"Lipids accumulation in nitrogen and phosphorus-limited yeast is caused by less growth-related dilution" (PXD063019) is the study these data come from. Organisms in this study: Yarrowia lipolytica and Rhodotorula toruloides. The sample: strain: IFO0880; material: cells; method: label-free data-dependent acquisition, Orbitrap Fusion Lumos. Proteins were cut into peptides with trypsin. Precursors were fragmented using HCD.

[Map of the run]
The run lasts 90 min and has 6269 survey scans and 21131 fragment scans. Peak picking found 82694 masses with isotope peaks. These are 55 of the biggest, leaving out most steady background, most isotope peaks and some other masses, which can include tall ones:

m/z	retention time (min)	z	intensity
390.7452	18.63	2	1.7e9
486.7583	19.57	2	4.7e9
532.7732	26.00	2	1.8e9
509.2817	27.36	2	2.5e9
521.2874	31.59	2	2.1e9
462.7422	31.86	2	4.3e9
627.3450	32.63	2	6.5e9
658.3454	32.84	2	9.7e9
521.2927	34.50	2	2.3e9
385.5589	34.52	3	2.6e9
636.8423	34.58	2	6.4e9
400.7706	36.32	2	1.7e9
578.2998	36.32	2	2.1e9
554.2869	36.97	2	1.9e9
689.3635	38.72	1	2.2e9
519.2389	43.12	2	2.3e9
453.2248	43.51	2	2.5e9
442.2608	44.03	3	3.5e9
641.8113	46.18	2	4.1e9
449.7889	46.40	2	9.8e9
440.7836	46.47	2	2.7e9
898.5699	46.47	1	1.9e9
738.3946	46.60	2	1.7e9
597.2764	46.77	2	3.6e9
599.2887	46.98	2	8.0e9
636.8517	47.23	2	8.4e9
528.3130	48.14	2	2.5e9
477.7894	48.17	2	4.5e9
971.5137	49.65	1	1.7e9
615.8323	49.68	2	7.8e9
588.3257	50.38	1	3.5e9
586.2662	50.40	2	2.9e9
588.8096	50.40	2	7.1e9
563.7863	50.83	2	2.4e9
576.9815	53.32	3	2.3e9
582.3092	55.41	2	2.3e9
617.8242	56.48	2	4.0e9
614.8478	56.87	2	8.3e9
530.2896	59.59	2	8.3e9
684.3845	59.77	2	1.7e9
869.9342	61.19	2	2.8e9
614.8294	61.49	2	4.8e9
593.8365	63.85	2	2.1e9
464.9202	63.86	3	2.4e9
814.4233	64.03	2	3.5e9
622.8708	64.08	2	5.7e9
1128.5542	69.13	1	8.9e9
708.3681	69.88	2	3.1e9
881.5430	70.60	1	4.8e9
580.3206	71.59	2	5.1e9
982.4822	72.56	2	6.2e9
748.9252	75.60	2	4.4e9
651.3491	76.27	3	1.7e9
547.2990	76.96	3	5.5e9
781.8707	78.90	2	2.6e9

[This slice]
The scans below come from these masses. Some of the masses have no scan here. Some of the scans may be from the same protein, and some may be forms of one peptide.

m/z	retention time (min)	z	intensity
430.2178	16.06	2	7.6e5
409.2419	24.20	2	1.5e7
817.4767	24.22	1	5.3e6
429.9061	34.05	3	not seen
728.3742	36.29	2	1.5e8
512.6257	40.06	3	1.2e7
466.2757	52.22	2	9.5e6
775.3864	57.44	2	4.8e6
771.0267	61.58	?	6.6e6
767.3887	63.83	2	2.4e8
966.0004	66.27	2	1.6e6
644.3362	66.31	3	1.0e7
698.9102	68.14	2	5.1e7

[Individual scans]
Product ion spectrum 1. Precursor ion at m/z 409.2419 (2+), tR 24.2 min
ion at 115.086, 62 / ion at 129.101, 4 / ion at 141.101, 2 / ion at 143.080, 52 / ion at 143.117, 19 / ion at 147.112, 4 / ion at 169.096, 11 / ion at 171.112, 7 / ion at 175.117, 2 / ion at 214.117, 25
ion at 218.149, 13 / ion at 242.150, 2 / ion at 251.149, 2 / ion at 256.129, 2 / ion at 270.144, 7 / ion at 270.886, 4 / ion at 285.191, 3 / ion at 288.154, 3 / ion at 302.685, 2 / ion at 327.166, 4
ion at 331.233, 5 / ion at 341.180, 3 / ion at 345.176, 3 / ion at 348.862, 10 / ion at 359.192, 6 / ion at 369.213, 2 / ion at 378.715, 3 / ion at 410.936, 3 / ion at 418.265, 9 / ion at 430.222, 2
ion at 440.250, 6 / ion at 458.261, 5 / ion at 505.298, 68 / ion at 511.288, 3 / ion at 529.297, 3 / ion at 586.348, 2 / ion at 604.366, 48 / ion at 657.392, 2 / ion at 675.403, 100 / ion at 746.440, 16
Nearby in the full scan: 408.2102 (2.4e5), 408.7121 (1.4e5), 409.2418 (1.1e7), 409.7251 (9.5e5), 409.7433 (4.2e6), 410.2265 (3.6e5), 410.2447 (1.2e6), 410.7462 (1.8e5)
Best candidate: AAAVSSLAK (confidence 99%)
From: Coatomer subunit gamma (FGENESH: predicted gene_5.326, A0A0K3CEE4)
Identified fragments: 115.086 (a2) | 129.101 (y1-H2O) | 143.080 (b2) | 143.117 (AV-CO internal) | 147.112 (y1) | 171.112 (AV internal) | 214.117 (b3) | 218.149 (y2) | 242.150 (AAV internal) | 270.144 (SSL-H2O internal) | 288.154 (SSL internal) | 302.685 (y6++) | 331.233 (y3) | 345.176 (AVSS internal) | 359.192 (SSLA internal) | 418.265 (y4) | 505.298 (y5) | 586.348 (y6-H2O) | 604.366 (y6) | 657.392 (y7-H2O) | 675.403 (y7) | 746.440 (y8)

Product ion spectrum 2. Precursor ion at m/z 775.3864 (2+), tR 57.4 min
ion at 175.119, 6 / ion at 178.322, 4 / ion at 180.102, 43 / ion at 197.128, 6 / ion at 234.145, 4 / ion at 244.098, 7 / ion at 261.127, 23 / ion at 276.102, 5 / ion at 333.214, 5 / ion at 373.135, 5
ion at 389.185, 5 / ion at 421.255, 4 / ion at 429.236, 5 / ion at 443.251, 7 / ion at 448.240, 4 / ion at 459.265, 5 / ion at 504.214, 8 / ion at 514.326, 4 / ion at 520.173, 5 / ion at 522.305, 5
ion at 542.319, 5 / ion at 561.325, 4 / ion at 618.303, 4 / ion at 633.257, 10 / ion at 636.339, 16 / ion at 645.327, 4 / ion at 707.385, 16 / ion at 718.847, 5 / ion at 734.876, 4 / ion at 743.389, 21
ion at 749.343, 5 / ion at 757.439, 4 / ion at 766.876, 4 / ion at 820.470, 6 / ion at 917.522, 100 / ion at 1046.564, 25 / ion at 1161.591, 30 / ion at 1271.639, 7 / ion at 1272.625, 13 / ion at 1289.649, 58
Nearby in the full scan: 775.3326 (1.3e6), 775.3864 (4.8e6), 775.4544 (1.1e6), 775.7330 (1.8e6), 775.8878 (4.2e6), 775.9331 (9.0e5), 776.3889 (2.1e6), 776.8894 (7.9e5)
Best candidate: LM[+15.9949]QDEPLANTFVR (confidence 99%)
From: Coatomer subunit gamma (FGENESH: predicted gene_5.326, A0A0K3CEE4)
Identified fragments: 175.119 (y1) | 197.128 (b2-CH4SO) | 261.127 (b2) | 276.102 (M[+15.9949]Q internal) | 373.135 (QDE internal) | 389.185 (b3) | 421.255 (y3) | 459.265 (y8++) | 504.214 (b4) | 520.173 (M[+15.9949]QDE internal) | 522.305 (y4) | 633.257 (b5) | 645.327 (y11++) | 707.385 (y6) | 718.847 (y12++) | 743.389 (precursor-CH4SO++) | 766.876 (precursor-NH3++) | 820.470 (y7) | 917.522 (y8) | 1046.564 (y9) | 1161.591 (y10) | 1271.639 (y11-H2O) | 1272.625 (y11-NH3) | 1289.649 (y11)

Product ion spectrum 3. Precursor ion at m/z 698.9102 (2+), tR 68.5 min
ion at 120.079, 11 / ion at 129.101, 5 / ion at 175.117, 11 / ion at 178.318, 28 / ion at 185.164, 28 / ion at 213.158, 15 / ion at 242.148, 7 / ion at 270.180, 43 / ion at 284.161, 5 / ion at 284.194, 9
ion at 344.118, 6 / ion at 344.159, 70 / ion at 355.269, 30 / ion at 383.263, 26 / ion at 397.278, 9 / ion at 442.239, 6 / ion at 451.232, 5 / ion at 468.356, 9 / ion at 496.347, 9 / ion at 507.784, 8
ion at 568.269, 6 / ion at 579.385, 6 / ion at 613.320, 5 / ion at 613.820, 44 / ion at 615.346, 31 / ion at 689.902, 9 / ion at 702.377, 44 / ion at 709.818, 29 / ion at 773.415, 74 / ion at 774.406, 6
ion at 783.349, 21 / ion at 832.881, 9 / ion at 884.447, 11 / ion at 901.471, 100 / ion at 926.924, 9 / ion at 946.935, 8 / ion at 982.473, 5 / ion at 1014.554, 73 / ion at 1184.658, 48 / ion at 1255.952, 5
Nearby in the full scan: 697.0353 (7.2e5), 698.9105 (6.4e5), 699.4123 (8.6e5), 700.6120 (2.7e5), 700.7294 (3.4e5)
Best candidate: LVGLLQASPETLR (confidence 99%)
From: BY PROTMAP: gi|647403067|emb|CDR49241.1| RHTO0S24e01596g1_1 [Rhodosporidium toruloides] (FGENESH: predicted gene_9.455, A0A0K3CJY3)
Identified fragments: 175.117 (y1) | 185.164 (a2) | 213.158 (b2) | 242.148 (LQ internal) | 270.180 (b3) | 284.194 (GLL internal) | 355.269 (a4) | 383.263 (b4) | 442.239 (y8-H2O++) | 451.232 (y8++) | 468.356 (a5) | 496.347 (b5) | 507.784 (y9++) | 615.346 (y5) | 689.902 (precursor-H2O++) | 702.377 (y6) | 773.415 (y7) | 884.447 (y8-NH3) | 901.471 (y8) | 1014.554 (y9) | 1184.658 (y11)

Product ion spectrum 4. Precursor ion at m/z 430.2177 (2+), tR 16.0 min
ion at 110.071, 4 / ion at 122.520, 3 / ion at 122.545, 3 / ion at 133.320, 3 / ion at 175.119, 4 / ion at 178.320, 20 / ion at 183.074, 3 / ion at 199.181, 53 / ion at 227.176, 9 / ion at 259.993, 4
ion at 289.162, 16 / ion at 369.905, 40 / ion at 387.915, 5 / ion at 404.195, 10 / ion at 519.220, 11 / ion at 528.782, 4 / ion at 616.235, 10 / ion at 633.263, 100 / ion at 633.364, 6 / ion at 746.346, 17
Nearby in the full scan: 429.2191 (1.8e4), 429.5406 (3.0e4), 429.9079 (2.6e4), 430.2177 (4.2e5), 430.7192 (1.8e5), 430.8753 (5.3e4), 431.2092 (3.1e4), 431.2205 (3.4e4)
Best candidate: LINDDNR (confidence 98%)
From: Coatomer subunit gamma (FGENESH: predicted gene_5.326, A0A0K3CEE4)
Identified fragments: 175.119 (y1) | 199.181 (a2) | 227.176 (b2) | 289.162 (y2) | 404.195 (y3) | 519.220 (y4) | 616.235 (y5-NH3) | 633.263 (y5) | 746.346 (y6)

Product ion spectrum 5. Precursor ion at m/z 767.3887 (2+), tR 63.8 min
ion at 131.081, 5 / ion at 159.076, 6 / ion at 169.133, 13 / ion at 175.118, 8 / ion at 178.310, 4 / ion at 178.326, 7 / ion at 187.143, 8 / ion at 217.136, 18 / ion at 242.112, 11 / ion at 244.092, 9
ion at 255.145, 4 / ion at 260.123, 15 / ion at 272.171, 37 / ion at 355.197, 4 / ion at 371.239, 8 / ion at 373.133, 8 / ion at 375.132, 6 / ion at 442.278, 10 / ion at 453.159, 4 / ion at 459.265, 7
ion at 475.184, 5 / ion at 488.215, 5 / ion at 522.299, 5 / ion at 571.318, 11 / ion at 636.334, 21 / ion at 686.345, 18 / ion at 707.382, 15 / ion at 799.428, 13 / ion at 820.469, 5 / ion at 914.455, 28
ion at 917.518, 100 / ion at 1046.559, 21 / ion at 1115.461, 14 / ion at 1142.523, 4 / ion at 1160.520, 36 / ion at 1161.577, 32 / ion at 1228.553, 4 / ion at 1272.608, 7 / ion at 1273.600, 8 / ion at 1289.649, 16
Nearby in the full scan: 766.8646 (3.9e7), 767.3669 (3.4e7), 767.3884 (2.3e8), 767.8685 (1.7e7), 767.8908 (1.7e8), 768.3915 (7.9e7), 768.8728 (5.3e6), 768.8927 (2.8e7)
Against scan 2, this peptide measures about 16.00 Da lighter. Recurring here: scan 2's y4, y6, y7, y8, y8++, y9, y10 and y11. Moved by the same mass: that scan's b4 to 488.215.
Best candidate: LMQDEPLANTFVR (confidence 99%)
From: Coatomer subunit gamma (FGENESH: predicted gene_5.326, A0A0K3CEE4)
Identified fragments: 175.118 (y1) | 217.136 (a2) | 244.092 (QD internal) | 373.133 (QDE internal) | 375.132 (MQD internal) | 459.265 (y8++) | 488.215 (b4) | 522.299 (y4) | 707.382 (y6) | 820.469 (y7) | 917.518 (y8) | 1046.559 (y9) | 1161.577 (y10) | 1272.608 (y11-NH3) | 1289.649 (y11)

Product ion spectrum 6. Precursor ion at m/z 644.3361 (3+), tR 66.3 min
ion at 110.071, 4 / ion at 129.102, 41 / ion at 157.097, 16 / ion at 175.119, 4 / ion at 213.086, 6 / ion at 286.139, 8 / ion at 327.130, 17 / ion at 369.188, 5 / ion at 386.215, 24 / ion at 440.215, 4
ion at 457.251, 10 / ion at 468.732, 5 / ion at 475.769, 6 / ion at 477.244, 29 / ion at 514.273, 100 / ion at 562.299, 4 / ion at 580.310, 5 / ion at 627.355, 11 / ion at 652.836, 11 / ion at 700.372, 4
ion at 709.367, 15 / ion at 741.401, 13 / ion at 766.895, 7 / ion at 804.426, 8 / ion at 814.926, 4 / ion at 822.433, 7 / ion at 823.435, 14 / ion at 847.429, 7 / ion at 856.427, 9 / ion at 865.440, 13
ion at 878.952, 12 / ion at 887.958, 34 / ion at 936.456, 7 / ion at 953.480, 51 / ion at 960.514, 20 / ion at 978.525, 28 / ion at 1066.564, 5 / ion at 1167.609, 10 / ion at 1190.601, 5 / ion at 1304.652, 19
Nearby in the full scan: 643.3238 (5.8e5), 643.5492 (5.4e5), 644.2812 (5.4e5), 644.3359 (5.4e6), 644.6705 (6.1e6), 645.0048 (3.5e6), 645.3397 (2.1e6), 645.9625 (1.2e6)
Best candidate: GVELDIHTIPDNLGAPNR (confidence 99%)
From: BY PROTMAP: gi|647403067|emb|CDR49241.1| RHTO0S24e01596g1_1 [Rhodosporidium toruloides] (FGENESH: predicted gene_9.455, A0A0K3CJY3)
Identified fragments: 110.071 (immonium H) | 129.102 (a2) | 157.097 (b2) | 175.119 (y1) | 213.086 (PD internal) | 286.139 (b3) | 327.130 (PDN internal) | 369.188 (y3-NH3) | 386.215 (y3) | 440.215 (IPDN internal) | 457.251 (y4) | 468.732 (y9-NH3++) | 477.244 (y9++) | 514.273 (y5) | 627.355 (y6) | 709.367 (b13++) | 741.401 (y7) | 766.895 (y14++) | 814.926 (y15-NH3++) | 823.435 (y15++) | 847.429 (b8-H2O) | 856.427 (y8) | 865.440 (b8) | 878.952 (b17++) | 887.958 (y16++) | 936.456 (y9-NH3) | 953.480 (y9) | 960.514 (b9-H2O) | 978.525 (b9) | 1066.564 (y10) | 1167.609 (y11) | 1190.601 (b11) | 1304.652 (b12)

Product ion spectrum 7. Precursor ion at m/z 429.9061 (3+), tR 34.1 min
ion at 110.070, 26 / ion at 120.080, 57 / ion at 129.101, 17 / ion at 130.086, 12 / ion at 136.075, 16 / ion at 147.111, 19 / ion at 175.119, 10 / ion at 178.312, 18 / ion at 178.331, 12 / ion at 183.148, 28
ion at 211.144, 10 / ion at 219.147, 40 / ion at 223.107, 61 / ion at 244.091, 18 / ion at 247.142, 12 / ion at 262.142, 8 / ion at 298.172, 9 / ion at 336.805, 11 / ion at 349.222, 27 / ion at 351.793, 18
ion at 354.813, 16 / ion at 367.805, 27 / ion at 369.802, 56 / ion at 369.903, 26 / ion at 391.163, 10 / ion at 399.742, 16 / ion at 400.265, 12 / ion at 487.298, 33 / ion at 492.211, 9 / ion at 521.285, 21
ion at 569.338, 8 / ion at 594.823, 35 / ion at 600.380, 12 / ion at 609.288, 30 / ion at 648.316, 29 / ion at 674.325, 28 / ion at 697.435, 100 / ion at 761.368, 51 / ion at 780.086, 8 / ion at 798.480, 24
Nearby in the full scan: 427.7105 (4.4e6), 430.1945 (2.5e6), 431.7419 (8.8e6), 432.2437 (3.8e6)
Best candidate: VFNETPISPRK (confidence 99%)
From: Coatomer subunit gamma (FGENESH: predicted gene_5.326, A0A0K3CEE4)
Identified fragments: 120.080 (immonium F) | 129.101 (y1-H2O) | 130.086 (y1-NH3) | 147.111 (y1) | 183.148 (PI-CO internal) | 211.144 (PI internal) | 219.147 (a2) | 244.091 (NE internal) | 247.142 (b2) | 349.222 (y6++) | 399.742 (y7++) | 400.265 (y3) | 487.298 (y4) | 521.285 (y9++) | 594.823 (y10++) | 600.380 (y5) | 697.435 (y6) | 798.480 (y7)

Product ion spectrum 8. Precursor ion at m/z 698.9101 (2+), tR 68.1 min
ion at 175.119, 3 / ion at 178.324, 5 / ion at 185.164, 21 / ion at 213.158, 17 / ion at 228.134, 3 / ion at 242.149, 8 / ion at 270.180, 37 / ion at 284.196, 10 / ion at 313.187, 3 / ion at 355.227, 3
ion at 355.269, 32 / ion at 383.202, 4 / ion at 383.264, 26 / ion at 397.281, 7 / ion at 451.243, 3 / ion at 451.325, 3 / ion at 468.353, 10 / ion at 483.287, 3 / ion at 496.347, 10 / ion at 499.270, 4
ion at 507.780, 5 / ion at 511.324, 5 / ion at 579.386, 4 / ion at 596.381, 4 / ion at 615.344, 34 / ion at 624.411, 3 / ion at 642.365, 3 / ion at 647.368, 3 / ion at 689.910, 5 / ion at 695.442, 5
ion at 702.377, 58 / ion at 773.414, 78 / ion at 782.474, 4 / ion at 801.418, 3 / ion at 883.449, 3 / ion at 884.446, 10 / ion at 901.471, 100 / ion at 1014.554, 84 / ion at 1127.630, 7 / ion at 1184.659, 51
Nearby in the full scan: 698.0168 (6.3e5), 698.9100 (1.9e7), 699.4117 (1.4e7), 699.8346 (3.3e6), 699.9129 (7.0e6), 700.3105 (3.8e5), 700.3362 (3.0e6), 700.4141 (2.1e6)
The same precursor as scan 3 and at about the same time. The peaks in common include that scan's y5, y6, y7, y8, y8++, y9, y9++ and y11.
Best candidate: LVGLLQASPETLR (confidence 99%)
From: BY PROTMAP: gi|647403067|emb|CDR49241.1| RHTO0S24e01596g1_1 [Rhodosporidium toruloides] (FGENESH: predicted gene_9.455, A0A0K3CJY3)
Identified fragments: 175.119 (y1) | 185.164 (a2) | 213.158 (b2) | 242.149 (LQ internal) | 270.180 (b3) | 284.196 (GLL internal) | 313.187 (LQA internal) | 355.269 (a4) | 383.264 (b4) | 451.243 (y8++) | 468.353 (a5) | 496.347 (b5) | 499.270 (y9-NH3++) | 507.780 (y9++) | 615.344 (y5) | 624.411 (b6) | 642.365 (y12++) | 689.910 (precursor-H2O++) | 695.442 (b7) | 702.377 (y6) | 773.414 (y7) | 782.474 (b8) | 884.446 (y8-NH3) | 901.471 (y8) | 1014.554 (y9) | 1127.630 (y10) | 1184.659 (y11)

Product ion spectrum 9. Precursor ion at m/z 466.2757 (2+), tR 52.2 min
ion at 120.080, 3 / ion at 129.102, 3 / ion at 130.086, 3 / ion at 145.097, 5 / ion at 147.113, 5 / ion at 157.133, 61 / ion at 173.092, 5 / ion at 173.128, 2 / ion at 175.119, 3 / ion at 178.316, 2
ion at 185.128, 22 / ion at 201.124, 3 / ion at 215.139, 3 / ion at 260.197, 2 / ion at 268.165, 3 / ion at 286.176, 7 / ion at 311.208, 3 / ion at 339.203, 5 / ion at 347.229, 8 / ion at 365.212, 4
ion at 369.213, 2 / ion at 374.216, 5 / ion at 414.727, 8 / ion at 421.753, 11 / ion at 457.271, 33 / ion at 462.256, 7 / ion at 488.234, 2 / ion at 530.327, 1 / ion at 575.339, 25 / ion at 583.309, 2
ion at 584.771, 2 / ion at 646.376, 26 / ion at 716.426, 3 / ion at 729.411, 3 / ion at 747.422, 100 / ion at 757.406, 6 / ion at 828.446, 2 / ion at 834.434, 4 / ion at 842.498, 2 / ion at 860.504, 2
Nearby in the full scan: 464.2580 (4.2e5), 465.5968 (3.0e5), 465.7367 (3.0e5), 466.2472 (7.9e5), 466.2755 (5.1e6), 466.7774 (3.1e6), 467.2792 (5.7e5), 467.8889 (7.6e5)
Best candidate: ALTALDSLK (confidence 99%)
From: Coatomer subunit gamma (FGENESH: predicted gene_5.326, A0A0K3CEE4)
Identified fragments: 129.102 (y1-H2O) | 130.086 (y1-NH3) | 145.097 (TA-CO internal) | 147.113 (y1) | 157.133 (a2) | 173.092 (TA internal) | 173.128 (SL-CO internal) | 185.128 (b2) | 201.124 (SL internal) | 215.139 (LT internal) | 260.197 (y2) | 268.165 (b3-H2O) | 286.176 (b3) | 339.203 (b4-H2O) | 347.229 (y3) | 365.212 (y7-H2O++) | 374.216 (y7++) | 421.753 (y8-H2O++) | 457.271 (precursor-H2O++) | 462.256 (y4) | 575.339 (y5) | 646.376 (y6) | 729.411 (y7-H2O) | 747.422 (y7) | 842.498 (y8-H2O) | 860.504 (y8)

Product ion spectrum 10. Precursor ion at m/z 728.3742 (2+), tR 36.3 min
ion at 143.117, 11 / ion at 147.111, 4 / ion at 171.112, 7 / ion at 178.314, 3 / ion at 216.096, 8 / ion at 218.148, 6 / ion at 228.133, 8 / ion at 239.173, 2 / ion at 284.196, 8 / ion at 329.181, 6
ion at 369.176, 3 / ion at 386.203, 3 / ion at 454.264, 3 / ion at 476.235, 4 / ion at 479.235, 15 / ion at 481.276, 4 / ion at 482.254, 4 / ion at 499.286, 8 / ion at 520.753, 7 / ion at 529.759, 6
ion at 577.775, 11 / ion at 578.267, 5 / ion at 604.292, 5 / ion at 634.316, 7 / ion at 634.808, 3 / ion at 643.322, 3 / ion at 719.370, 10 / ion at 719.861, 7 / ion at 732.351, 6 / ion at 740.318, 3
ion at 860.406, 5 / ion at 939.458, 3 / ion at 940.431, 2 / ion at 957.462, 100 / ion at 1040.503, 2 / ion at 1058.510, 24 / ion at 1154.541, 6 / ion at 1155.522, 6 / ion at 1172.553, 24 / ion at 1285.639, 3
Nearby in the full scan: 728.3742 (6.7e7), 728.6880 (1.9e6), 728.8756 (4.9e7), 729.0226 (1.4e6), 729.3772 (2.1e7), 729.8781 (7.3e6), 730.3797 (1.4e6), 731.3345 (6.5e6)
Best candidate: GLLNTPQQQEEAK (confidence 99%)
From: BY PROTMAP: gi|647403067|emb|CDR49241.1| RHTO0S24e01596g1_1 [Rhodosporidium toruloides] (FGENESH: predicted gene_9.455, A0A0K3CJY3)
Identified fragments: 143.117 (a2) | 147.111 (y1) | 171.112 (b2) | 216.096 (NT internal) | 218.148 (y2) | 228.133 (LN internal) | 284.196 (b3) | 329.181 (y3-H2O) | 476.235 (y4) | 479.235 (y8++) | 481.276 (b5-H2O) | 499.286 (b5) | 520.753 (y9-H2O++) | 529.759 (y9++) | 577.775 (y10-H2O++) | 578.267 (y10-NH3++) | 604.292 (y5) | 634.316 (y11-H2O++) | 634.808 (y11-NH3++) | 643.322 (y11++) | 719.370 (precursor-H2O++) | 719.861 (precursor-NH3++) | 732.351 (y6) | 740.318 (PQQQEE internal) | 860.406 (y7) | 939.458 (y8-H2O) | 940.431 (y8-NH3) | 957.462 (y8) | 1040.503 (y9-H2O) | 1058.510 (y9) | 1154.541 (y10-H2O) | 1155.522 (y10-NH3) | 1172.553 (y10) | 1285.639 (y11)

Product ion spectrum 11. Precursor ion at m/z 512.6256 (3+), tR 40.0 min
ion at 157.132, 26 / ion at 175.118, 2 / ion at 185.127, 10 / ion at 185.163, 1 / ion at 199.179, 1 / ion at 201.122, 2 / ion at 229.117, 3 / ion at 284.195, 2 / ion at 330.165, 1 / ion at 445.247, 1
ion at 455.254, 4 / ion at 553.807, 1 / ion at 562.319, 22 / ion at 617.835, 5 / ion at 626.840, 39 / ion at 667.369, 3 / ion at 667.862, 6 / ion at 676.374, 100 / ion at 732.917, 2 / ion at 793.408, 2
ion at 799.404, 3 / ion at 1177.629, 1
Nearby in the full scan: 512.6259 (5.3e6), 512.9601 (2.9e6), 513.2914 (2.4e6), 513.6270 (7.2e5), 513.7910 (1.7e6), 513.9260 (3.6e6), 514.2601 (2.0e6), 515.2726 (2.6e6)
Best candidate: AIVETLVVENHRR (confidence 99%)
From: BY PROTMAP: gi|647403067|emb|CDR49241.1| RHTO0S24e01596g1_1 [Rhodosporidium toruloides] (FGENESH: predicted gene_9.455, A0A0K3CJY3)
Identified fragments: 157.132 (a2) | 175.118 (y1) | 185.127 (b2) | 201.122 (VE-CO internal) | 229.117 (VE internal) | 284.195 (b3) | 330.165 (VET internal) | 455.254 (y7++) | 553.807 (y9-NH3++) | 562.319 (y9++) | 617.835 (y10-H2O++) | 626.840 (y10++) | 667.369 (y11-H2O++) | 667.862 (y11-NH3++) | 676.374 (y11++) | 732.917 (y12++) | 793.408 (y6-NH3)

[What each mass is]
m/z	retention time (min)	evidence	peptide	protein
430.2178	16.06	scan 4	LINDDNR	Coatomer subunit gamma (A0A0K3CEE4)
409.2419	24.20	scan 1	AAAVSSLAK	Coatomer subunit gamma (A0A0K3CEE4)
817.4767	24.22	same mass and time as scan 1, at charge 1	AAAVSSLAK	Coatomer subunit gamma (A0A0K3CEE4)
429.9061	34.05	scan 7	VFNETPISPRK	Coatomer subunit gamma (A0A0K3CEE4)
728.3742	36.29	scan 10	GLLNTPQQQEEAK	BY PROTMAP: gi|647403067|emb|CDR49241.1| RHTO0S24e01596g1_1 [Rhodosporidium toruloides] (A0A0K3CJY3)
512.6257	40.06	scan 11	AIVETLVVENHRR	BY PROTMAP: gi|647403067|emb|CDR49241.1| RHTO0S24e01596g1_1 [Rhodosporidium toruloides] (A0A0K3CJY3)
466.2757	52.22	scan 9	ALTALDSLK	Coatomer subunit gamma (A0A0K3CEE4)
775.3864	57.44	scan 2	LM[+15.9949]QDEPLANTFVR	Coatomer subunit gamma (A0A0K3CEE4)
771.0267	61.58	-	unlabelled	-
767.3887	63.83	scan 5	LMQDEPLANTFVR	Coatomer subunit gamma (A0A0K3CEE4)
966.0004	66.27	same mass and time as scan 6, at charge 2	GVELDIHTIPDNLGAPNR	BY PROTMAP: gi|647403067|emb|CDR49241.1| RHTO0S24e01596g1_1 [Rhodosporidium toruloides] (A0A0K3CJY3)
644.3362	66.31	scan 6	GVELDIHTIPDNLGAPNR	BY PROTMAP: gi|647403067|emb|CDR49241.1| RHTO0S24e01596g1_1 [Rhodosporidium toruloides] (A0A0K3CJY3)
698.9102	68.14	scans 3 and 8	LVGLLQASPETLR	BY PROTMAP: gi|647403067|emb|CDR49241.1| RHTO0S24e01596g1_1 [Rhodosporidium toruloides] (A0A0K3CJY3)

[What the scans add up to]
- Scans 1, 2, 4, 5, 7 and 9: 5 peptides of Coatomer subunit gamma (FGENESH: predicted gene_5.326, A0A0K3CEE4). These scans cover residues 28-38, 349-355, 506-514, 553-565 and 824-832 of its 910 residues.
- Scans 3, 6, 8, 10 and 11: 4 peptides of BY PROTMAP: gi|647403067|emb|CDR49241.1| RHTO0S24e01596g1_1 [Rhodosporidium toruloides] (FGENESH: predicted gene_9.455, A0A0K3CJY3). These scans cover residues 773-790, 1018-1030, 1356-1368 and 1373-1385 of its 2101 residues.